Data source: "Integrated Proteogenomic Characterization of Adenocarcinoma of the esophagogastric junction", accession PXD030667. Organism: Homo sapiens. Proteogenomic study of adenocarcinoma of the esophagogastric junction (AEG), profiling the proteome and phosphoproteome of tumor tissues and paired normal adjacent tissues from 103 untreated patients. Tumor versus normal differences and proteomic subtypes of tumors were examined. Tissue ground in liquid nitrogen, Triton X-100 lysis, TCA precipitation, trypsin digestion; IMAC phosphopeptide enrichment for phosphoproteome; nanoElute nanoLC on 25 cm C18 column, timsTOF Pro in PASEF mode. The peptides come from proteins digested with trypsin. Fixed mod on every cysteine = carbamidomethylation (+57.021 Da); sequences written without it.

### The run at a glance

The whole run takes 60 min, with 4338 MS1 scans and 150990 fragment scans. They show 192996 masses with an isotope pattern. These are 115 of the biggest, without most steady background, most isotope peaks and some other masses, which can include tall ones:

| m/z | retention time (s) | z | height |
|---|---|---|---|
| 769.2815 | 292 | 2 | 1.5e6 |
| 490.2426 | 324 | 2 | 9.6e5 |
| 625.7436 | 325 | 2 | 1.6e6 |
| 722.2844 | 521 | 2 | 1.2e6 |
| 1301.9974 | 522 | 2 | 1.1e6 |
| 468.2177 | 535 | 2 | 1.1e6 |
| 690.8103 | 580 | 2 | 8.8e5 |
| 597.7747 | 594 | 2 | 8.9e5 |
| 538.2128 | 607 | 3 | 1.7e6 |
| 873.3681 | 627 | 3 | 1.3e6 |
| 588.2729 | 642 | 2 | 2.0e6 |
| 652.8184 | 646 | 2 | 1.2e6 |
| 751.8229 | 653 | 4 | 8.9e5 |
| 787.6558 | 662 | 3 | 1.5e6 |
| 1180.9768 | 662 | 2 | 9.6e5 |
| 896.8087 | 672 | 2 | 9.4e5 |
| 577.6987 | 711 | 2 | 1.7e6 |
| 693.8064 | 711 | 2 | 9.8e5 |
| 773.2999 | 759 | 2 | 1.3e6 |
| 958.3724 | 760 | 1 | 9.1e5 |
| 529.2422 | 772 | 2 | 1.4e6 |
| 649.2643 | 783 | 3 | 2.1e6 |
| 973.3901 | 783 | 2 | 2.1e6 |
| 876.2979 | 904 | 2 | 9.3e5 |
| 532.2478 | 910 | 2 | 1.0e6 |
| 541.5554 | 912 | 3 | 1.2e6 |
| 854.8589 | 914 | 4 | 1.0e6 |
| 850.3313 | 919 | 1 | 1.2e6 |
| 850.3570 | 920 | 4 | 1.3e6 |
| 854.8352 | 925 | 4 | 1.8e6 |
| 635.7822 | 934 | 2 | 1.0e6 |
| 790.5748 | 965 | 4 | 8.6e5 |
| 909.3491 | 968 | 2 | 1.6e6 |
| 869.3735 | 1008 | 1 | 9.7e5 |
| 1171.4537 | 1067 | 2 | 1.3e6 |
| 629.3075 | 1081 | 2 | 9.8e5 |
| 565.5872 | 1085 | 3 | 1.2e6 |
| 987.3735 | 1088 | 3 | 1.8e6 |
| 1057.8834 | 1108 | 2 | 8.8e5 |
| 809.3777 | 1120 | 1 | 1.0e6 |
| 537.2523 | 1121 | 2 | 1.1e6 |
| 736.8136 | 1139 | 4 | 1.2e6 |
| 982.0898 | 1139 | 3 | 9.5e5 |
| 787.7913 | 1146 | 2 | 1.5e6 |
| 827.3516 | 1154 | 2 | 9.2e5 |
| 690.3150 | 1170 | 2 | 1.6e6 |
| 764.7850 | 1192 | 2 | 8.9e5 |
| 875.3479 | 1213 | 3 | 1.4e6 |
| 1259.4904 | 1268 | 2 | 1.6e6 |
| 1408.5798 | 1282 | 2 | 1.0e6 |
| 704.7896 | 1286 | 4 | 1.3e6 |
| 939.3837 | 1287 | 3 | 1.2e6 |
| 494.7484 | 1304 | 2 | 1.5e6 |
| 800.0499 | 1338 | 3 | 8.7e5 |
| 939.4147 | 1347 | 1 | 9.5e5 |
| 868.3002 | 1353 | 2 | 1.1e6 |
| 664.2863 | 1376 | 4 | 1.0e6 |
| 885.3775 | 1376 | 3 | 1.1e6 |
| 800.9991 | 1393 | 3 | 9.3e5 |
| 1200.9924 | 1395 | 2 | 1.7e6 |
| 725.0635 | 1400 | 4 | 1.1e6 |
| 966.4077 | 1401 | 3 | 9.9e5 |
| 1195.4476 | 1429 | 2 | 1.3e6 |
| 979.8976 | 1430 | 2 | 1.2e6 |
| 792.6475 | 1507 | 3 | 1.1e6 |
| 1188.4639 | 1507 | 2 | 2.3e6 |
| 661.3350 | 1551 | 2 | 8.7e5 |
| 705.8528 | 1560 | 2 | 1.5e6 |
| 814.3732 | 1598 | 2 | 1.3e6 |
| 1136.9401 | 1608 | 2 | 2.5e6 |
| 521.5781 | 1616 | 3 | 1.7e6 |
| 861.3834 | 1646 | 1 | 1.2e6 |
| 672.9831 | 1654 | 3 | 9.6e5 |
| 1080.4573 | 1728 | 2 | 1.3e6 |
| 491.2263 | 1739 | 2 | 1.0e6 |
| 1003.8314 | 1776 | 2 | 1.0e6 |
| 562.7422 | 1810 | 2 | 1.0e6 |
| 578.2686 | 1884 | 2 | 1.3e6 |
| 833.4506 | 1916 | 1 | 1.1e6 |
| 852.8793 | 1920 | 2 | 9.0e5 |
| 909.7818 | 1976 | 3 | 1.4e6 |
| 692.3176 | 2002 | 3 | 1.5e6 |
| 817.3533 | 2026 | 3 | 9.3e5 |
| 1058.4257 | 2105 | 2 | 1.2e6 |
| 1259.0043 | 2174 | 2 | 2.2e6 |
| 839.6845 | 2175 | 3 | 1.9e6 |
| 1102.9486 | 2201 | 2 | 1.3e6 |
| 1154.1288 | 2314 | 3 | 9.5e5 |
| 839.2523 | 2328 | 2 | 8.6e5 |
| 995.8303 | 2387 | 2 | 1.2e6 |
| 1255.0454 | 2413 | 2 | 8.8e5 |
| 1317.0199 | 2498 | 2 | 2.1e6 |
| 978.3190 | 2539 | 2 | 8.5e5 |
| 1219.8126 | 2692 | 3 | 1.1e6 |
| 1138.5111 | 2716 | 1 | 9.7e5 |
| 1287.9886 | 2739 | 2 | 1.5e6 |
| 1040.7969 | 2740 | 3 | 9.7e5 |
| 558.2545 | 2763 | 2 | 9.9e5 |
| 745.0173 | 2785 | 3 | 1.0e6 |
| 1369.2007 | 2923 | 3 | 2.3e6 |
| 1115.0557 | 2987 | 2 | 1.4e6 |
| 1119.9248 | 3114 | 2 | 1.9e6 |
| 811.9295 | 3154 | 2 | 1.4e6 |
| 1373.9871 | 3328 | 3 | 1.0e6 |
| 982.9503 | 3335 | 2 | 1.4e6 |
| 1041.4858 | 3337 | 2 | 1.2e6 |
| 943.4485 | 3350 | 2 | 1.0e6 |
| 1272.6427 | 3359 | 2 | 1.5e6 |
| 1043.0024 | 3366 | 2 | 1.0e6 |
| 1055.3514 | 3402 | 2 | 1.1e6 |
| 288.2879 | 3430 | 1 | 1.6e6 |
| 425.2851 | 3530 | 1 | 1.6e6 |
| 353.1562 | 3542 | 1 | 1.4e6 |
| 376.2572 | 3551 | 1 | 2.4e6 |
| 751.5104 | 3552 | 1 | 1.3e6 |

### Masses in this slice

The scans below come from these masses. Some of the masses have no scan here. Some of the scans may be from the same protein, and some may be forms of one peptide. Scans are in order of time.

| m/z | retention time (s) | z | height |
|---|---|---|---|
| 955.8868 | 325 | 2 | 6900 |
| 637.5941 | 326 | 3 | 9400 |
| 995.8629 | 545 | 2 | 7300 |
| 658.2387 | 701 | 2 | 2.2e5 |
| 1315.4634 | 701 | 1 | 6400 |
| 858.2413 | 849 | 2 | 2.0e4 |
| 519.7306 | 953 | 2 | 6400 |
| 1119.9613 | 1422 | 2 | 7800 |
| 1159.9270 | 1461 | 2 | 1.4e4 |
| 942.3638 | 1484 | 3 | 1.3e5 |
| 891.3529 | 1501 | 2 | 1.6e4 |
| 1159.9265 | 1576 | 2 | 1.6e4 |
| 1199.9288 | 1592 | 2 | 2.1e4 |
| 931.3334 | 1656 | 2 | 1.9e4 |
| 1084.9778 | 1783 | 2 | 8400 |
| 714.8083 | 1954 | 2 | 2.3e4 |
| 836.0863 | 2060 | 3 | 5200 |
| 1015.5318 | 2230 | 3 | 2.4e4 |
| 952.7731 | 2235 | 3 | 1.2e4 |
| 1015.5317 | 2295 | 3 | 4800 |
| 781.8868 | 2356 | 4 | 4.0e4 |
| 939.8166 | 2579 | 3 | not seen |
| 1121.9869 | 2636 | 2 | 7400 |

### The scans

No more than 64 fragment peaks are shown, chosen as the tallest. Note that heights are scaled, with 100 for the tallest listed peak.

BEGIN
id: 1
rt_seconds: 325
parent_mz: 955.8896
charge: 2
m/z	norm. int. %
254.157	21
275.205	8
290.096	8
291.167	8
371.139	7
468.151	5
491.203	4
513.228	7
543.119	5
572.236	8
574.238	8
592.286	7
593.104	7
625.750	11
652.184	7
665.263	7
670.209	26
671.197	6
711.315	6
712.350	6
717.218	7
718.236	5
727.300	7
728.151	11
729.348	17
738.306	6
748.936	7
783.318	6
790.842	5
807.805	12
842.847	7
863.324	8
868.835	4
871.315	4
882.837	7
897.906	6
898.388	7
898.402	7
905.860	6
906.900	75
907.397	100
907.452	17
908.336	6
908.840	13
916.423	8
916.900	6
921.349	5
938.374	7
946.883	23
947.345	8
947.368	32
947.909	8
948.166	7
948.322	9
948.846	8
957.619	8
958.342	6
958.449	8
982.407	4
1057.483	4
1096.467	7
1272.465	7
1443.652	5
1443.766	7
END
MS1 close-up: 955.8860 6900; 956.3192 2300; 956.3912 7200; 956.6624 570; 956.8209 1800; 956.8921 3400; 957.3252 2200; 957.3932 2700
Rank 1: KGS[Phospho]DSDPSQEAHSQTEK
Certainty: 85%
Other candidates: KGSDS[Phospho]DPSQEAHSQTEK (15%)
Fragment ions for the first candidate: y5 at 592.286 | y6 at 729.348 | y9 at 1057.483 | y13 at 1443.652 | y15^2 at 863.324 | b4 at 468.151 | b6 at 670.209 | b16^2 at 882.837 | y16-H3PO4^2 at 842.847 | b6-H3PO4 at 572.236 | b6-H2O at 652.184 | precursor-H3PO4^2 at 906.900 | precursor-H2O^2 at 946.883 | precursor-NH3^2 at 947.368 | internal PSQEA at 513.228 | precursor-H3PO4^2 13C at 907.397

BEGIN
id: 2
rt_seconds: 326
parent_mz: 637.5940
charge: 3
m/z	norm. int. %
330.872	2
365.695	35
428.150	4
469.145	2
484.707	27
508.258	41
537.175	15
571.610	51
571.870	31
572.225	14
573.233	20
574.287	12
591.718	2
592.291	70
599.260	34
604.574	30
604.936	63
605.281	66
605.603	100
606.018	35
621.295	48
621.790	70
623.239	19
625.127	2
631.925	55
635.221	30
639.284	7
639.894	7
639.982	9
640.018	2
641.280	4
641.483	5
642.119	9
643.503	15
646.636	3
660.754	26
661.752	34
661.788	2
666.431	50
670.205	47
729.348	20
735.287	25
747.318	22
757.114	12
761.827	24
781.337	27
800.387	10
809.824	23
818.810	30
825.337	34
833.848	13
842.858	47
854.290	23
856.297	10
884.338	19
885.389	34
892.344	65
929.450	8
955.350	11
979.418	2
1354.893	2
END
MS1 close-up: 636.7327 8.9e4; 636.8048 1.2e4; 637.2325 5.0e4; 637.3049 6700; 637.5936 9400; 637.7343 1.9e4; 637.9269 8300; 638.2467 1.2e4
Same neutral mass as scan 1, in a different charge state and at about the same time. The peaks in common include that scan's b6, y5 and y6.
Rank 1: KGS[Phospho]DSDPSQEAHSQTEK
Certainty: 65%
Other candidates: KGSDS[Phospho]DPSQEAHSQTEK (35%)
Fragment ions for the first candidate: y5 at 592.291 | y6 at 729.348 | y7 at 800.387 | y11^2 at 621.295 | b6 at 670.205 | b8 at 854.290 | b11^2 at 591.718 | y5-H2O at 574.287 | y16-H3PO4^2 at 842.858 | b6-H3PO4 at 572.225 | b16-H3PO4^2 at 833.848 | precursor-H3PO4^3 at 604.936 | precursor-NH3^3 at 631.925

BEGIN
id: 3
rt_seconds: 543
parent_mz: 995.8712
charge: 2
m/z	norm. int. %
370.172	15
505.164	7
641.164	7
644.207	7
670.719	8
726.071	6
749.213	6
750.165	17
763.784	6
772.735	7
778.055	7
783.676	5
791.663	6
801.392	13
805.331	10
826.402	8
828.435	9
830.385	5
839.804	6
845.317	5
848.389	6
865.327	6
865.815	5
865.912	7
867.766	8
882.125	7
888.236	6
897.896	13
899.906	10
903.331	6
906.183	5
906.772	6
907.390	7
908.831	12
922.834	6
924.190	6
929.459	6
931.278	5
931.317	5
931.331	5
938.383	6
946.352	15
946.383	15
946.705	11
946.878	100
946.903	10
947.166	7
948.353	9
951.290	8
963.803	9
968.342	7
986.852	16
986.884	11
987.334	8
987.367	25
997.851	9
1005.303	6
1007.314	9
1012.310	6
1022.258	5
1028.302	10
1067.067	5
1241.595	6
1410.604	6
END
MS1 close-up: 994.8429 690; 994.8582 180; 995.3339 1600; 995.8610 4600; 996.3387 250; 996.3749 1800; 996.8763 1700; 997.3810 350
Rank 1: KGS[Phospho]DS[Phospho]DPSQEAHSQTEK
Certainty: 80%
Other candidates: something unlisted (20%)
Fragment ions: y11 at 1241.595 | y15^2 at 903.331 | b6 at 750.165 | b16^2 at 922.834 | b4-H3PO4 at 370.172 | precursor-H3PO4^2 at 946.878 | precursor-H2O^2 at 986.884 | precursor-NH3^2 at 987.367

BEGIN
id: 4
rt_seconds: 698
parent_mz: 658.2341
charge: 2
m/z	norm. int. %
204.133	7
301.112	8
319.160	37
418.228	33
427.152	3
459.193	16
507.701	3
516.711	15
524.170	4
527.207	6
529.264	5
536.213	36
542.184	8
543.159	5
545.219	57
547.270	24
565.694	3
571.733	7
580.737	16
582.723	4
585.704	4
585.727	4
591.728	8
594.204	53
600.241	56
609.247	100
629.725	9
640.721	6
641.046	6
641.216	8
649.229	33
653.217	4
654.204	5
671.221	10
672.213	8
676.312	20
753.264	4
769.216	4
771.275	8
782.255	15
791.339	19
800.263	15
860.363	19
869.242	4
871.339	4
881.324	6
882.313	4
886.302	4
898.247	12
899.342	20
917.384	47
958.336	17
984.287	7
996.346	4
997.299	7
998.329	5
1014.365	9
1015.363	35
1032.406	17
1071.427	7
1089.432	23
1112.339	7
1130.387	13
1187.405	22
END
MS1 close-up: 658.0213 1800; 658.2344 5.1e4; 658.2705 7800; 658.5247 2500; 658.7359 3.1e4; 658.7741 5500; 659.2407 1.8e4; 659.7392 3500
Rank 1: GAGDGS[Phospho]DEEVDGK
Certainty: 99%
Fragment ions: y2 at 204.133 | y3 at 319.160 | y4 at 418.228 | y5 at 547.270 | y6 at 676.312 | y7 at 791.339 | y8 at 958.336 | y9 at 1015.363 | y10 at 1130.387 | y10^2 at 565.694 | y11 at 1187.405 | y11^2 at 594.204 | y12^2 at 629.725 | b4 at 301.112 | b9 at 898.247 | b11 at 1112.339 | y5-H2O at 529.264 | y8-H3PO4 at 860.363 | y9-H3PO4 at 917.384 | y9-NH3 at 998.329 | y9-H3PO4^2 at 459.193 | y10-H3PO4 at 1032.406 | y10-H3PO4^2 at 516.711 | y11-H3PO4 at 1089.432 | y11-H3PO4^2 at 545.219 | y12-H3PO4^2 at 580.737 | b6-H3PO4 at 427.152 | b7-H3PO4 at 542.184 | b8-H3PO4 at 671.221 | b9-H3PO4 at 800.263 | b10-H3PO4 at 899.342 | b11-H3PO4 at 1014.365 | precursor-H3PO4^2 at 609.247 | precursor-H2O^2 at 649.229

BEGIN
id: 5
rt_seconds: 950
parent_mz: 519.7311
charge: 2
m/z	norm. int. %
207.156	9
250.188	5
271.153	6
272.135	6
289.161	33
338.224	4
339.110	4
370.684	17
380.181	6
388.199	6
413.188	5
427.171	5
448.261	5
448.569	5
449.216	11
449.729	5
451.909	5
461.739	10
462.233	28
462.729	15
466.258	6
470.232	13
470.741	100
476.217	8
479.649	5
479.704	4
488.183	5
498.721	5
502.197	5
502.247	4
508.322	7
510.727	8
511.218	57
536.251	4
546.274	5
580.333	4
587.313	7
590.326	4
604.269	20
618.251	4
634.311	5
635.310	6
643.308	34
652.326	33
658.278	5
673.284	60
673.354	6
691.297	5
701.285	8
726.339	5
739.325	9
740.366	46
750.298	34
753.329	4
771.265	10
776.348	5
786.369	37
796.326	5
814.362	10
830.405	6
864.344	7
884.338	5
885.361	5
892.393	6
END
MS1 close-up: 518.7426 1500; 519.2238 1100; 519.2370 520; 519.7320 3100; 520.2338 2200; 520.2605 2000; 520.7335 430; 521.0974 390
Rank 1: unidentified

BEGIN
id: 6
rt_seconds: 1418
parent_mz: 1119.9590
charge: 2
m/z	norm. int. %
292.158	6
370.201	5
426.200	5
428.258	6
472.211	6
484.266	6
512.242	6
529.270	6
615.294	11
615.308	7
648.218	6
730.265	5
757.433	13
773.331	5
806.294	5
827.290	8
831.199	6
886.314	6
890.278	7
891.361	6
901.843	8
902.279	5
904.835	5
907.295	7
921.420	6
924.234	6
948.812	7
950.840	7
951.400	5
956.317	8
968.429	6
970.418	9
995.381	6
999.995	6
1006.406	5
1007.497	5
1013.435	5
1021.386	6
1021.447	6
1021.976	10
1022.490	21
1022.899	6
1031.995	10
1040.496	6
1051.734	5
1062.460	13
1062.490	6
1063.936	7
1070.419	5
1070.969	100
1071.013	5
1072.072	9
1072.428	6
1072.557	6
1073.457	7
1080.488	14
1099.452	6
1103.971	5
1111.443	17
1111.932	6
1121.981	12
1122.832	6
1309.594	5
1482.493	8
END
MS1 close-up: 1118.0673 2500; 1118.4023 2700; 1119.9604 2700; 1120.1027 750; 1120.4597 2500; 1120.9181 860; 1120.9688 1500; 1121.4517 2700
Rank 1: TEARS[Phospho]SDEENGPPSSPDLDR
Certainty: 40%
Other candidates: TEARSS[Phospho]DEENGPPSSPDLDR (30%); T[Phospho]EARSSDEENGPPSSPDLDR (15%); something unlisted (15%)
Fragment ions for the first candidate: y5 at 615.308 | y10 at 1040.496 | b7 at 827.290 | y10-H2O at 1022.490 | y10-NH3^2 at 512.242 | precursor-H3PO4^2 at 1070.969 | precursor-NH3^2 at 1111.443

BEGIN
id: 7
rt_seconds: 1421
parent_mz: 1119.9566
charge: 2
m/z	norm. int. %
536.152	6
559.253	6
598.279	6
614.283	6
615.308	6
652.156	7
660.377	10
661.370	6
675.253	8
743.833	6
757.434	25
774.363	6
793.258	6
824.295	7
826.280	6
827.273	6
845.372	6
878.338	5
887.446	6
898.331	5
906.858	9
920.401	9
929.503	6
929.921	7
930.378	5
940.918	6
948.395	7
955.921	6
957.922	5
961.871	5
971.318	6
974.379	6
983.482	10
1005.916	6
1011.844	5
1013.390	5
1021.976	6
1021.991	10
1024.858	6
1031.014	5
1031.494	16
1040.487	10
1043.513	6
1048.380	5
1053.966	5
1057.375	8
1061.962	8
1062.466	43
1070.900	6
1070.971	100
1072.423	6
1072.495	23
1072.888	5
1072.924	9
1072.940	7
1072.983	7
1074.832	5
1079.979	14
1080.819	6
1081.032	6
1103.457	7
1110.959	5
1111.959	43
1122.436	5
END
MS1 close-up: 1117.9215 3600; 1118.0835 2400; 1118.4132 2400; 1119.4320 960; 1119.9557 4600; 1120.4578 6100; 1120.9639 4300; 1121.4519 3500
Rank 1: TEARSS[Phospho]DEENGPPSSPDLDR
Certainty: 50%
Other candidates: TEARS[Phospho]SDEENGPPSSPDLDR (25%); T[Phospho]EARSSDEENGPPSSPDLDR (10%); something unlisted (15%)
Fragment ions for the first candidate: y5 at 615.308 | y9 at 983.482 | y10 at 1040.487 | y5-NH3 at 598.279 | y17-H3PO4^2 at 920.401 | y18-H3PO4^2 at 955.921 | b6-H3PO4 at 614.283 | precursor-H3PO4^2 at 1070.971 | precursor-H2O^2 at 1110.959

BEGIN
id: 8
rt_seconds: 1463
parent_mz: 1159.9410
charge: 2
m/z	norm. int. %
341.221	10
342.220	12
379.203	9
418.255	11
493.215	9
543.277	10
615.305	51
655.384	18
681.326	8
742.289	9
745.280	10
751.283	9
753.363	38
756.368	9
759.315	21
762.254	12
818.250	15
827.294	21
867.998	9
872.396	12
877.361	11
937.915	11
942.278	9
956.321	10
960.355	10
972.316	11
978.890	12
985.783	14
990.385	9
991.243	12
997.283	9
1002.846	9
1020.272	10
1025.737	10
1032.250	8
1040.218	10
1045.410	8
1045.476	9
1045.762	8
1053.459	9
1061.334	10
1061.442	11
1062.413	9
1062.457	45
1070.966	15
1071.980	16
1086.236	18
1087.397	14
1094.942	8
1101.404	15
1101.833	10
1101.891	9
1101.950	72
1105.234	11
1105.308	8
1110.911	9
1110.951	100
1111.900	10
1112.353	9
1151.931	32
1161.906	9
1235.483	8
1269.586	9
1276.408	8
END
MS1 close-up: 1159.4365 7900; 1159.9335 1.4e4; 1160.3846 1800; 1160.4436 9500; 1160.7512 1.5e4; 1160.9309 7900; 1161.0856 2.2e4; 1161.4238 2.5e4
Rank 1: TEARS[Phospho]SDEENGPPSS[Phospho]PDLDR
Certainty: 20%
Other candidates: TEARSS[Phospho]DEENGPPSS[Phospho]PDLDR (20%); T[Phospho]EARSSDEENGPPSS[Phospho]PDLDR (15%); something unlisted (45%)
Fragment ions for the first candidate: y5 at 615.305 | b7 at 827.294 | b8 at 956.321 | precursor-H3PO4^2 at 1110.951

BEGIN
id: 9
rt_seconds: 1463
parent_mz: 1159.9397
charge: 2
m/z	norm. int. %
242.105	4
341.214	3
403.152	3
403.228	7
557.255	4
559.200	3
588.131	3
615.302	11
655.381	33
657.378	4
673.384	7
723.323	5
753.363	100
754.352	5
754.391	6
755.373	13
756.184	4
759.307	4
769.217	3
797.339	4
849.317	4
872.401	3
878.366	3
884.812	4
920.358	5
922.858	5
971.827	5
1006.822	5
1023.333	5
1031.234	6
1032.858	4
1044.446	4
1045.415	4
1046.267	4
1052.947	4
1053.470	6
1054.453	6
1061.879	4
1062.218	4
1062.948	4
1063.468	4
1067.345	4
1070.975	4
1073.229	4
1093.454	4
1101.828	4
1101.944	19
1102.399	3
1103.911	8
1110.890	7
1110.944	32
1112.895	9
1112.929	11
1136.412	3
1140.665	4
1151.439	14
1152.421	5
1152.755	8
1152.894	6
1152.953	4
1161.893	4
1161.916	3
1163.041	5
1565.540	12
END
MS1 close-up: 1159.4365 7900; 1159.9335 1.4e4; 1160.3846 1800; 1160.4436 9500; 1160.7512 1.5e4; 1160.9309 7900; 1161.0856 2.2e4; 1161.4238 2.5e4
Rank 1: TEARSS[Phospho]DEENGPPSS[Phospho]PDLDR
Certainty: 15%
Other candidates: T[Phospho]EARSSDEENGPPSS[Phospho]PDLDR (15%); TEARS[Phospho]SDEENGPPSS[Phospho]PDLDR (15%); something unlisted (55%)
Fragment ions for the first candidate: y3 at 403.228 | y5 at 615.302 | y9-H2O at 1045.415 | precursor-H3PO4^2 at 1110.944 | precursor-NH3^2 at 1151.439

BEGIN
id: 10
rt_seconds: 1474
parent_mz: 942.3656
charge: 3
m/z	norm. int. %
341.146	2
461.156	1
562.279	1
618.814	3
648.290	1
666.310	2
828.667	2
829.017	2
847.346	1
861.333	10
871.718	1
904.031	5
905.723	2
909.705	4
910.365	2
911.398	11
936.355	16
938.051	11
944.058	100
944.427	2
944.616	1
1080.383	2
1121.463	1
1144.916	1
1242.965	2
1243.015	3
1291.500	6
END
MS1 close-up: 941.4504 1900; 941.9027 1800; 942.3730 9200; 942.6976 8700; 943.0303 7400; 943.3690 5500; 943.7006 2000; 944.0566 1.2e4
Rank 1: no peptide assigned

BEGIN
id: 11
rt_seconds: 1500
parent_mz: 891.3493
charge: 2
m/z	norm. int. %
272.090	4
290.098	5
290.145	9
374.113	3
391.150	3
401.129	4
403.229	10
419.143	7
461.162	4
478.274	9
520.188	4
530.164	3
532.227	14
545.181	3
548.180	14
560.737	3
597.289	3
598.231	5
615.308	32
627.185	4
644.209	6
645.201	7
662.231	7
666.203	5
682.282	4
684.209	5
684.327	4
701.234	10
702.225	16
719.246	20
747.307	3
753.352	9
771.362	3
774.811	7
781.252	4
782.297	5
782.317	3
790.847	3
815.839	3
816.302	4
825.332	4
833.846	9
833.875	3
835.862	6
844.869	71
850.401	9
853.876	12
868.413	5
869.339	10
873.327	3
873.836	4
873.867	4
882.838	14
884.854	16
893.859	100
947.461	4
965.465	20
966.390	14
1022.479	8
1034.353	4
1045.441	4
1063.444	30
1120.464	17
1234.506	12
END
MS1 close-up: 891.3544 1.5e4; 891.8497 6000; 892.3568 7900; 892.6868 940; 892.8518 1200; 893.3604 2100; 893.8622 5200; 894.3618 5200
Rank 1: SSDEENGPPSS[Phospho]PDLDR
Certainty: 95%
Fragment ions: y2 at 290.145 | y3 at 403.229 | y5 at 615.308 | y6 at 782.317 | y7 at 869.339 | y8 at 966.390 | y9 at 1063.444 | y9^2 at 532.227 | y10 at 1120.464 | y10^2 at 560.737 | y11 at 1234.506 | y12^2 at 682.282 | b3 at 290.098 | b4 at 419.143 | b5 at 548.180 | b6 at 662.231 | b7 at 719.246 | b8 at 816.302 | y6-H3PO4 at 684.327 | y7-H3PO4 at 771.362 | y8-H3PO4 at 868.413 | y9-H3PO4 at 965.465 | y9-H2O at 1045.441 | y10-H3PO4 at 1022.479 | b3-H2O at 272.090 | b4-H2O at 401.129 | b6-H2O at 644.209 | b6-NH3 at 645.201 | b7-H2O at 701.234 | b7-NH3 at 702.225 | a5 at 520.188 | precursor-NH3^2 at 882.838

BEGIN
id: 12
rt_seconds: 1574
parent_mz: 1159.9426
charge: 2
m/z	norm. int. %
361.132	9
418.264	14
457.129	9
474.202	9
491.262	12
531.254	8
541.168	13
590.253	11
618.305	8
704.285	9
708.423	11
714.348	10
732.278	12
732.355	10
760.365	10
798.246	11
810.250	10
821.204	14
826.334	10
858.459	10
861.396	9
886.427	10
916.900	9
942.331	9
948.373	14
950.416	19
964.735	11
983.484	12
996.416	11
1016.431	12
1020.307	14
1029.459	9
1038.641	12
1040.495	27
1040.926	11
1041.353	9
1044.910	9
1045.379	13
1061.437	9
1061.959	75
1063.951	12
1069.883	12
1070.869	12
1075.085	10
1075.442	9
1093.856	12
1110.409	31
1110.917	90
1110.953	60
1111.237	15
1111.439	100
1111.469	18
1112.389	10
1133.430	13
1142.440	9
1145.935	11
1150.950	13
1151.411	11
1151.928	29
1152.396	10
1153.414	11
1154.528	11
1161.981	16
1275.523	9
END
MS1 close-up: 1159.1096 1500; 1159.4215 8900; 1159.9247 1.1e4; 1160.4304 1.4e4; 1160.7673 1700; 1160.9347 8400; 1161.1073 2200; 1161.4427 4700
Rank 1: TEARS[Phospho]S[Phospho]DEENGPPSSPDLDR
Certainty: 45%
Other candidates: T[Phospho]EARSS[Phospho]DEENGPPSSPDLDR (25%); T[Phospho]EARS[Phospho]SDEENGPPSSPDLDR (20%)
Fragment ions for the first candidate: y8 at 886.427 | y9 at 983.484 | y10 at 1040.495 | y11 at 1154.528 | y18^2 at 1044.910 | precursor-H3PO4^2 at 1110.953 | precursor-H2O^2 at 1150.950 | precursor-NH3^2 at 1151.411

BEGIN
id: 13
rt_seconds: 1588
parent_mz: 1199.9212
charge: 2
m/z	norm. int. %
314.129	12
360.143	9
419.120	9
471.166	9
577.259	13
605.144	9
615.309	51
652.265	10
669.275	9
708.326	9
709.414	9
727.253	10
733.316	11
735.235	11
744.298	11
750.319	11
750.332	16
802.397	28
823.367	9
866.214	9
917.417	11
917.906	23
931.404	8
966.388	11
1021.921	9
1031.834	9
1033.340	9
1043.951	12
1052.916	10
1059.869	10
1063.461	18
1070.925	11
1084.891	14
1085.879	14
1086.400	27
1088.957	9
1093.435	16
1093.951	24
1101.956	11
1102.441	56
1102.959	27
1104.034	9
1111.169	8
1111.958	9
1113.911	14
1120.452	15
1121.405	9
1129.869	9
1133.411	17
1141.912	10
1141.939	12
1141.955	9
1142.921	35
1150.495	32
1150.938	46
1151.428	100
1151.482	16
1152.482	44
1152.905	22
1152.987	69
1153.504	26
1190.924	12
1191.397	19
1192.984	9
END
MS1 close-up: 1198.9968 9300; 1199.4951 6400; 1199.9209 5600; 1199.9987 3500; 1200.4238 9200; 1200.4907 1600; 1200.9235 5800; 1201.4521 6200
Rank 1: TEARS[Phospho]S[Phospho]DEENGPPSS[Phospho]PDLDR
Certainty: 15%
Other candidates: T[Phospho]EARSS[Phospho]DEENGPPSS[Phospho]PDLDR (10%); T[Phospho]EARS[Phospho]SDEENGPPSS[Phospho]PDLDR (10%); TEARSS[Phospho]DEENGPPS[Phospho]S[Phospho]PDLDR (5%); something unlisted (60%)
Fragment ions for the first candidate: y5 at 615.309 | y8 at 966.388 | y9 at 1063.461 | y10 at 1120.452 | y18^2 at 1084.891 | y10-H2O at 1102.441 | precursor-H3PO4^2 at 1150.938 | precursor-H2O^2 at 1190.924 | precursor-NH3^2 at 1191.397

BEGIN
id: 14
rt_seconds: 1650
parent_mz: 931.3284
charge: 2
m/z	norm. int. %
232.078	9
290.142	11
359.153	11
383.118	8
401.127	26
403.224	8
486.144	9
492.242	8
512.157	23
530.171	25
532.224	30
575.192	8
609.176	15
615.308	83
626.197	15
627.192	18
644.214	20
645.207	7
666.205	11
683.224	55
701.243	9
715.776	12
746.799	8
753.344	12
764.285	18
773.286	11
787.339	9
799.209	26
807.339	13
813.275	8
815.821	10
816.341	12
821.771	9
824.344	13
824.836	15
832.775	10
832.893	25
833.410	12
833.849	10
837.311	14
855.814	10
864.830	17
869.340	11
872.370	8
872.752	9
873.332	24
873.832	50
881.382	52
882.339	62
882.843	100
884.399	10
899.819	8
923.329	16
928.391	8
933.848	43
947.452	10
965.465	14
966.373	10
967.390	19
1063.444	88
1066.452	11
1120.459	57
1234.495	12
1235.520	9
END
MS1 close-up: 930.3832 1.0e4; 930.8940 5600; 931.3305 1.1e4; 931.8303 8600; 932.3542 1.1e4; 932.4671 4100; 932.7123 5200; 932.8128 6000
Relative to scan 11, the neutral mass is about 79.96 Da heavier. Shared peaks include that scan's y3, y5, y7, y8, y9, y9^2, y10 and y11. Shifted by that mass: scan 11's b7 to 799.209.
Rank 1: S[Phospho]SDEENGPPSS[Phospho]PDLDR
Certainty: 65%
Other candidates: SS[Phospho]DEENGPPSS[Phospho]PDLDR (20%); S[Phospho]SDEENGPPS[Phospho]SPDLDR (10%)
Fragment ions for the first candidate: y2 at 290.142 | y3 at 403.224 | y5 at 615.308 | y7 at 869.340 | y8 at 966.373 | y9 at 1063.444 | y9^2 at 532.224 | y10 at 1120.459 | y11 at 1234.495 | y13^2 at 746.799 | b7 at 799.209 | y6-H2O at 764.285 | y9-H3PO4 at 965.465 | b4-H3PO4 at 401.127 | b5-H3PO4 at 530.171 | b6-H3PO4 at 644.214 | b7-H3PO4 at 701.243 | precursor-H3PO4^2 at 882.339 | precursor-H3PO4^2 13C at 882.843

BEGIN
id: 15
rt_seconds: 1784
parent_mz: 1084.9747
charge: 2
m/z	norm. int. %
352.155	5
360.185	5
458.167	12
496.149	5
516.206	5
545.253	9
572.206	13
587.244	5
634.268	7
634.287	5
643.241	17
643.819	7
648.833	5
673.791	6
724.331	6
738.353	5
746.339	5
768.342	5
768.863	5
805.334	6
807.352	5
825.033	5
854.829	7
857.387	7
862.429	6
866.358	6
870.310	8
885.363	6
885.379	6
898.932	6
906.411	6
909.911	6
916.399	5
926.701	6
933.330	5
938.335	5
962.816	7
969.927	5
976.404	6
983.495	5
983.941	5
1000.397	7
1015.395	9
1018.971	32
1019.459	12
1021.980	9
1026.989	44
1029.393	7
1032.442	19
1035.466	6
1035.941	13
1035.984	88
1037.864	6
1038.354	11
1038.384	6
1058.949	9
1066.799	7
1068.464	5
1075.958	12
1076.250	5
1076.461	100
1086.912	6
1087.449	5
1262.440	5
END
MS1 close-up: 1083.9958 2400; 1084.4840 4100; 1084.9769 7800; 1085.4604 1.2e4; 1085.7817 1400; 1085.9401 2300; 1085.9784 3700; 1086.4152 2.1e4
Rank 1: QAQQERDELADEIANS[Phospho]SGK
Certainty: 45%
Other candidates: QAQQERDELADEIANSS[Phospho]GK (45%)
Fragment ions for the first candidate: y4 at 458.167 | y5 at 572.206 | y6 at 643.241 | y8 at 885.379 | y9 at 1000.397 | y15^2 at 857.387 | y4-H3PO4 at 360.185 | b6-NH3 at 724.331 | b11-NH3^2 at 634.287 | precursor-H3PO4^2 at 1035.984 | precursor-H2O^2 at 1075.958 | precursor-NH3^2 at 1076.461

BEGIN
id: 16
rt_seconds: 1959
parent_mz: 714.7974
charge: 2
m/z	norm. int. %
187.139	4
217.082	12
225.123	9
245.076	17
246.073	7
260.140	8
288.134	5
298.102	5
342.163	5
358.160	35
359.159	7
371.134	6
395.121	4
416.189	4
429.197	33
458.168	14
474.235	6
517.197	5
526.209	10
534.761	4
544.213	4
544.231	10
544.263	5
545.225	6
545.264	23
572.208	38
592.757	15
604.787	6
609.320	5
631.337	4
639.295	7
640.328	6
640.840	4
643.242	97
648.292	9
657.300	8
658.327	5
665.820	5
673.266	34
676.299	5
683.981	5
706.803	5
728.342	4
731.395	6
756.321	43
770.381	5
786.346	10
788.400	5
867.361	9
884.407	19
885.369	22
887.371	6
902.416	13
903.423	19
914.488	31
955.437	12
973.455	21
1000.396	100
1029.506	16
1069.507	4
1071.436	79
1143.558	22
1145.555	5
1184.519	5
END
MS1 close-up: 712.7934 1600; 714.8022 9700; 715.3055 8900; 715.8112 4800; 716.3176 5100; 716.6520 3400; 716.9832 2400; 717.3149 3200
Rank 1: DELADEIANSS[Phospho]GK
Certainty: 95%
Fragment ions: y3 at 371.134 | y4 at 458.168 | y5 at 572.208 | y6 at 643.242 | y7 at 756.321 | y8 at 885.369 | y9 at 1000.396 | y10 at 1071.436 | y11 at 1184.519 | y11^2 at 592.757 | b2 at 245.076 | b3 at 358.160 | b4 at 429.197 | b5 at 544.231 | b6 at 673.266 | b7 at 786.346 | y5-H3PO4 at 474.235 | y6-H3PO4 at 545.264 | y8-H2O at 867.361 | y9-H3PO4 at 902.416 | y10-H3PO4 at 973.455 | b5-H2O at 526.209 | a2 at 217.082

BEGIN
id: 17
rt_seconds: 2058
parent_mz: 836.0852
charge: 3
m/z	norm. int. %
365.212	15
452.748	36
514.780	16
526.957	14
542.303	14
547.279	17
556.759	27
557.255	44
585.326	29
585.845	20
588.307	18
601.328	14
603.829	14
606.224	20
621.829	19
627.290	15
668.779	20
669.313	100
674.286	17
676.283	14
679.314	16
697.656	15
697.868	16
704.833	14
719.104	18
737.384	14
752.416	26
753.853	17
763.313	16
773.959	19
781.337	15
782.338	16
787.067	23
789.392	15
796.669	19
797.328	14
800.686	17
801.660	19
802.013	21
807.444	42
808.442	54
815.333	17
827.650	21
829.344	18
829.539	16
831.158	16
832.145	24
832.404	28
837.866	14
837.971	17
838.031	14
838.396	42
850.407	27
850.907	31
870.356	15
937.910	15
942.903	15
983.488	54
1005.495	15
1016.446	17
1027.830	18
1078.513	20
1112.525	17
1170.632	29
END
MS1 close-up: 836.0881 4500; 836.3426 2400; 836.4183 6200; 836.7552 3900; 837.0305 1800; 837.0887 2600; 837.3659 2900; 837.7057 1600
Rank 1: AATAARPPAPPPAPQPPSPTPS[Phospho]PPR
Certainty: 20%
Other candidates: AATAARPPAPPPAPQPPS[Phospho]PTPSPPR (5%); AATAARPPAPPPAPQPPSPT[Phospho]PSPPR (5%); something unlisted (70%)
Fragment ions for the first candidate: y10 at 1112.525 | y10^2 at 556.759 | y12^2 at 669.313 | y13^2 at 704.833 | y16^2 at 850.407 | b6 at 542.303 | b9 at 807.444 | b10^2 at 452.748 | b13^2 at 585.326 | b15^2 at 697.868 | y16^2 13C at 850.907

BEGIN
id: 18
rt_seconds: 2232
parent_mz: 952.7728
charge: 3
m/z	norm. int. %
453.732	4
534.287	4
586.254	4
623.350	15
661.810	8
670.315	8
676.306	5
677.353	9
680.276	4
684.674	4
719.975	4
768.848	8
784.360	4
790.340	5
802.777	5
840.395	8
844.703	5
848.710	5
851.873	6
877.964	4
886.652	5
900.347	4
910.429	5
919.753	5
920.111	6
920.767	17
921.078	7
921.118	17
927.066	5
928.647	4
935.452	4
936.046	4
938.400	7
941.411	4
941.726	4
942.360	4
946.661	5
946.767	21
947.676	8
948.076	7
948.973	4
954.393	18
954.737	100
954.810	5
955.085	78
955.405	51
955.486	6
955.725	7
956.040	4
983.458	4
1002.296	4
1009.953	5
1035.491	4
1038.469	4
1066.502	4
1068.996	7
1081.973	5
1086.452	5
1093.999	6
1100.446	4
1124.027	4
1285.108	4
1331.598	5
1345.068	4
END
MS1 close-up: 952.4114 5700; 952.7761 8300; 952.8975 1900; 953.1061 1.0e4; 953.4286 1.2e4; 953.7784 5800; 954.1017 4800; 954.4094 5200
Rank 1: VPAEGSEGLPESHSGTPGYLTS[Phospho]PELHK
Certainty: 55%
Other candidates: something unlisted (45%)
Fragment ions: y5 at 623.350 | y6 at 790.340 | y20^2 at 1093.999 | y26^3 at 919.753 | b7 at 670.315 | b9 at 840.395 | b11 at 1066.502 | b20^2 at 983.458 | precursor-H3PO4^3 at 920.111 | precursor-H2O^3 at 946.767

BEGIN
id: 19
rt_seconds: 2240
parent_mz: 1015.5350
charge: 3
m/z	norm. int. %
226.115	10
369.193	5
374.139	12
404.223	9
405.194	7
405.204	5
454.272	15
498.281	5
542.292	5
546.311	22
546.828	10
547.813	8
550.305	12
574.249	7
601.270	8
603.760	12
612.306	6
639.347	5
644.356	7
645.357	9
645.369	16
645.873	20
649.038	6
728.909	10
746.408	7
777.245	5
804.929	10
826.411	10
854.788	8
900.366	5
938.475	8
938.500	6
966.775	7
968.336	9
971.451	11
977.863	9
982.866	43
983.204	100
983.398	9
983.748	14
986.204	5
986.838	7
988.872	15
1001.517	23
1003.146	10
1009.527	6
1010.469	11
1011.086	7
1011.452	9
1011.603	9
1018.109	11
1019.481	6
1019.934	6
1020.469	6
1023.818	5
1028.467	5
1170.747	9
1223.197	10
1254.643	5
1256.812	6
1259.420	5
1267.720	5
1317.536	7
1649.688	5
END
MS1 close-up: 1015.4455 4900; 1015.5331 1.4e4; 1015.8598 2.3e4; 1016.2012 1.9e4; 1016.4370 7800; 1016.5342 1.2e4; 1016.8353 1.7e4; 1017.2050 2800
Rank 1: AATAARPPAPPPAPQPPS[Phospho]PTPSPPRPTLAR
Certainty: 55%
Other candidates: something unlisted (45%)
Fragment ions: y8^2 at 454.272 | y10^2 at 546.311 | y12^2 at 645.369 | y17^2 at 938.475 | b6 at 542.292 | b7 at 639.347 | b9^2 at 404.223 | b16^2 at 746.408 | b3-H2O at 226.115 | precursor-H3PO4^3 at 982.866 | precursor-H2O^3 at 1009.527 | y12^2 13C at 645.873 | precursor-H3PO4^3 13C at 983.204

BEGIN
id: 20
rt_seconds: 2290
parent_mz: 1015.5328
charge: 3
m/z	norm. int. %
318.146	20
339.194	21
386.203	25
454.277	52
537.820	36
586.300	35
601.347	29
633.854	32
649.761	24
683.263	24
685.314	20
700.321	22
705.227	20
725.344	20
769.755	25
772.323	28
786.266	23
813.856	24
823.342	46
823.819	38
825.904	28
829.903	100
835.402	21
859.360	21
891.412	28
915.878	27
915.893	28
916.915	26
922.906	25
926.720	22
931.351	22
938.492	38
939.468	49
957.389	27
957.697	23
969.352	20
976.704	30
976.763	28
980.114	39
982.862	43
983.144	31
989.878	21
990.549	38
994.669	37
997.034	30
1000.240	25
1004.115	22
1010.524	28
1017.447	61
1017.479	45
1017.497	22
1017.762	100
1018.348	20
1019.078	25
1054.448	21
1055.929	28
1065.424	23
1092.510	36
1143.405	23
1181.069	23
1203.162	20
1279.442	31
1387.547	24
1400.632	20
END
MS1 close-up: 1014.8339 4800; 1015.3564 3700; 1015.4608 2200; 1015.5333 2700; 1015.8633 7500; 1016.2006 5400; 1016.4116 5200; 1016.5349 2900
Rank 1: AATAARPPAPPPAPQPPSPTPS[Phospho]PPRPTLAR
Certainty: 45%
Other candidates: AATAARPPAPPPAPQPPS[Phospho]PTPSPPRPTLAR (5%); something unlisted (50%)
Fragment ions for the first candidate: y8^2 at 454.277 | y10^2 at 586.300 | y17^2 at 938.492 | b5 at 386.203 | b14^2 at 633.854 | y24-H3PO4^2 at 1203.162 | precursor-H3PO4^3 at 982.862

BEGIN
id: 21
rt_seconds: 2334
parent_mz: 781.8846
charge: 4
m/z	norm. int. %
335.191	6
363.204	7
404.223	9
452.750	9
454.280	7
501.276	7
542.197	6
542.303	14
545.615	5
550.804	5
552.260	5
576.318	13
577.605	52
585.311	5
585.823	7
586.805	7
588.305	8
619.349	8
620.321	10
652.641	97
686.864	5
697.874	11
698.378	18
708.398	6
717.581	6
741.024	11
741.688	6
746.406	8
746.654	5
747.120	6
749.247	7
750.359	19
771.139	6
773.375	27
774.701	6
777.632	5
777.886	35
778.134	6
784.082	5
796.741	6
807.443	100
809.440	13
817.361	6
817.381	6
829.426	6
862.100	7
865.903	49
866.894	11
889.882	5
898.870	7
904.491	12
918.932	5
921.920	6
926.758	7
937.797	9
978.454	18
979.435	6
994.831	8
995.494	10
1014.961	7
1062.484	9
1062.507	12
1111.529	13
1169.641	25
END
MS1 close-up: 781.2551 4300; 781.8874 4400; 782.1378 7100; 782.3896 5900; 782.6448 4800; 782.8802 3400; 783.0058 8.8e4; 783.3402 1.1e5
Rank 1: AATAARPPAPPPAPQPPS[Phospho]PTPS[Phospho]PPRPTLAR
Certainty: 40%
Other candidates: AATAARPPAPPPAPQPPSPT[Phospho]PS[Phospho]PPRPTLAR (25%); AATAARPPAPPPAPQPPS[Phospho]PT[Phospho]PSPPRPTLAR (20%); something unlisted (15%)
Fragment ions for the first candidate: y8^2 at 454.280 | y14^2 at 817.381 | y15^2 at 865.903 | y15^3 at 577.605 | y17^2 at 978.454 | y17^3 at 652.641 | y19^2 at 1062.507 | y20^3 at 741.024 | y21^3 at 773.375 | y28^3 at 994.831 | b6 at 542.303 | b9 at 807.443 | b9^2 at 404.223 | b10 at 904.491 | b10^2 at 452.750 | b11^2 at 501.276 | b13 at 1169.641 | b15^2 at 697.874 | b16^2 at 746.406 | b13-H2O^2 at 576.318 | precursor-NH3^4 at 777.632 | internal PPAP at 363.204

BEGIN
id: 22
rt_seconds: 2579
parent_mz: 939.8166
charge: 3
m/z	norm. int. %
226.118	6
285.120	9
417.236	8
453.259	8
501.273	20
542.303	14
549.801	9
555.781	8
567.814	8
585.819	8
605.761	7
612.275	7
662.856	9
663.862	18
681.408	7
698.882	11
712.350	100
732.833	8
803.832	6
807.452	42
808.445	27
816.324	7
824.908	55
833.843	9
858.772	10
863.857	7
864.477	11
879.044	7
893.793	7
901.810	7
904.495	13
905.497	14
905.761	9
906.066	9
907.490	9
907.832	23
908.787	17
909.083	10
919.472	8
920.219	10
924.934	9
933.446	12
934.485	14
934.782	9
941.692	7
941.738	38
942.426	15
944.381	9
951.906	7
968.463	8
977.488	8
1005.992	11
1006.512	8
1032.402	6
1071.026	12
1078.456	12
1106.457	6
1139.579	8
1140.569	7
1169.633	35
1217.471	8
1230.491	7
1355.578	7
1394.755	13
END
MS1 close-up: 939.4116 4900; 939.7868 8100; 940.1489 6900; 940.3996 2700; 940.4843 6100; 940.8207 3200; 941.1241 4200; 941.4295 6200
Rank 1: AATAARPPAPPPAPQPPS[Phospho]PTPSPPRPTL
Certainty: 40%
Other candidates: AATAARPPAPPPAPQPPSPT[Phospho]PSPPRPTL (30%); AATAARPPAPPPAPQPPSPTPS[Phospho]PPRPTL (15%); something unlisted (15%)
Fragment ions for the first candidate: y8 at 864.477 | y13^2 at 712.350 | y15^2 at 824.908 | y19^2 at 1005.992 | y25^3 at 858.772 | b6 at 542.303 | b9 at 807.452 | b10 at 904.495 | b11^2 at 501.273 | b12^2 at 549.801 | b13 at 1169.633 | b15 at 1394.755 | b20^2 at 977.488 | b3-H2O at 226.118 | b20-H2O^2 at 968.463 | b10 13C at 905.497

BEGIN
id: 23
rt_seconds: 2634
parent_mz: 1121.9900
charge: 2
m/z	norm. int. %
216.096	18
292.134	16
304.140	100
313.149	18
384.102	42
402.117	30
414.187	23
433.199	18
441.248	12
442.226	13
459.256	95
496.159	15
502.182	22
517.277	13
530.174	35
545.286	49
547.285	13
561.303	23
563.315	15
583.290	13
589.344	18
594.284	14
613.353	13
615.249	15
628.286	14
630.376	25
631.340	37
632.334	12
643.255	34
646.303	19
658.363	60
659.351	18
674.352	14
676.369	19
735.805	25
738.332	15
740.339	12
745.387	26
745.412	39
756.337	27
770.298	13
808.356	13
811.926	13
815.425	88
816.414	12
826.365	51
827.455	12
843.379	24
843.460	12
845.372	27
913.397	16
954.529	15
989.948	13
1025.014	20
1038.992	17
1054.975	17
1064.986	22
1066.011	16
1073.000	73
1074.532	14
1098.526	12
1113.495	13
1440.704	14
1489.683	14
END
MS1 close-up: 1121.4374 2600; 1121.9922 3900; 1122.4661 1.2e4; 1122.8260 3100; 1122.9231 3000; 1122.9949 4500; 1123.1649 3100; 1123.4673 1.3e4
Rank 1: S[Phospho]PHQLLSPSSFS[Phospho]PSATPSQK
Certainty: 65%
Other candidates: S[Phospho]PHQLLSPS[Phospho]SFSPSATPSQK (15%); S[Phospho]PHQLLSPSS[Phospho]FSPSATPSQK (10%)
Fragment ions for the first candidate: y4 at 459.256 | y6 at 631.340 | y8 at 815.425 | y18^2 at 989.948 | b3 at 402.117 | b4 at 530.174 | b5 at 643.255 | b6 at 756.337 | b7 at 843.379 | y4-H2O at 441.248 | y4-NH3 at 442.226 | y14-NH3^2 at 735.805 | b3-H3PO4 at 304.140 | b3-H2O at 384.102 | b5-H3PO4 at 545.286 | b6-H3PO4 at 658.363 | b6-H2O at 738.332 | b7-H3PO4 at 745.387 | a4 at 502.182 | precursor-H3PO4^2 at 1073.000 | precursor-NH3^2 at 1113.495 | internal SQ at 216.096 | internal PSQ at 313.149 | internal PHQLL at 589.344

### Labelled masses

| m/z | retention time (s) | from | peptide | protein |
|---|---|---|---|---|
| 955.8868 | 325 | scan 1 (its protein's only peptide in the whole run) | KGS[Phospho]DSDPSQEAHSQTEK (site uncertain) | BMAL2 (or a close relative) (rests on one peptide) |
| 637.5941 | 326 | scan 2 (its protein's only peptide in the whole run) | KGS[Phospho]DSDPSQEAHSQTEK (site uncertain) | BMAL2 (or a close relative) (rests on one peptide) |
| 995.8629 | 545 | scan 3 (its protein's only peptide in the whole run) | KGS[Phospho]DS[Phospho]DPSQEAHSQTEK (uncertain) | BMAL2 (or a close relative), if the peptide is right (rests on one peptide) |
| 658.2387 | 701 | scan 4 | GAGDGS[Phospho]DEEVDGK | MYH9 |
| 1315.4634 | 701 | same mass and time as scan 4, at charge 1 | GAGDGS[Phospho]DEEVDGK | MYH9 |
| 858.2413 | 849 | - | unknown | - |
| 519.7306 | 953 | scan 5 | unknown | - |
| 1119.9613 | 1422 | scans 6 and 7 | TEARSS[Phospho]DEENGPPSSPDLDR (site uncertain) | AKT1S1 |
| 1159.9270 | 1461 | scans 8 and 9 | TEARS[Phospho]SDEENGPPSS[Phospho]PDLDR (only a guess) | AKT1S1, if the peptide is right |
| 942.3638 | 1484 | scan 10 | unknown | - |
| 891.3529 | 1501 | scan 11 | SSDEENGPPSS[Phospho]PDLDR | AKT1S1 |
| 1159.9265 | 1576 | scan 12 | TEARS[Phospho]S[Phospho]DEENGPPSSPDLDR (site uncertain) | AKT1S1 |
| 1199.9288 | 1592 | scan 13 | TEARS[Phospho]S[Phospho]DEENGPPSS[Phospho]PDLDR (only a guess) | AKT1S1, if the peptide is right |
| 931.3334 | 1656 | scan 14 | S[Phospho]SDEENGPPSS[Phospho]PDLDR (site uncertain) | AKT1S1 |
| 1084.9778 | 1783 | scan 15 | QAQQERDELADEIANS[Phospho]SGK (site uncertain) | MYH9 |
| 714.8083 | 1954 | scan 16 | DELADEIANSS[Phospho]GK | MYH9 |
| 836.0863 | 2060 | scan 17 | AATAARPPAPPPAPQPPSPTPS[Phospho]PPR (only a guess) | AKT1S1, if the peptide is right |
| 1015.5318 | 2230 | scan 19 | AATAARPPAPPPAPQPPS[Phospho]PTPSPPRPTLAR (uncertain) | AKT1S1, if the peptide is right |
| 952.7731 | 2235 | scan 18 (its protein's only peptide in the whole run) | VPAEGSEGLPESHSGTPGYLTS[Phospho]PELHK (uncertain) | EPG5, if the peptide is right (rests on one peptide) |
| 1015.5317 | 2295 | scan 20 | AATAARPPAPPPAPQPPSPTPS[Phospho]PPRPTLAR (only a guess) | AKT1S1, if the peptide is right |
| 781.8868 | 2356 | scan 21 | AATAARPPAPPPAPQPPS[Phospho]PTPS[Phospho]PPRPTLAR (site uncertain) | AKT1S1 |
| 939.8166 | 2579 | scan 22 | AATAARPPAPPPAPQPPS[Phospho]PTPSPPRPTL (site uncertain) | AKT1S1 |
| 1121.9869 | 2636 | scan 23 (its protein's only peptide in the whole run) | S[Phospho]PHQLLSPSSFS[Phospho]PSATPSQK (site uncertain) | POLA2 (rests on one peptide) |

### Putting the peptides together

- Scans 4, 15 and 16: 3 peptides of Myosin-9 (MYH9, P35579). These scans cover residues 1698-1716 and 1938-1950 of its 1960 residues.
- Scans 6, 7, 11, 12, 14, 21 and 22: 4 peptides of Proline-rich AKT1 substrate 1 (AKT1S1, Q96B36). These scans cover residues 71-100 and 198-217 of its 256 residues. Scans 8, 9, 13, 17, 19 and 20 may belong here too.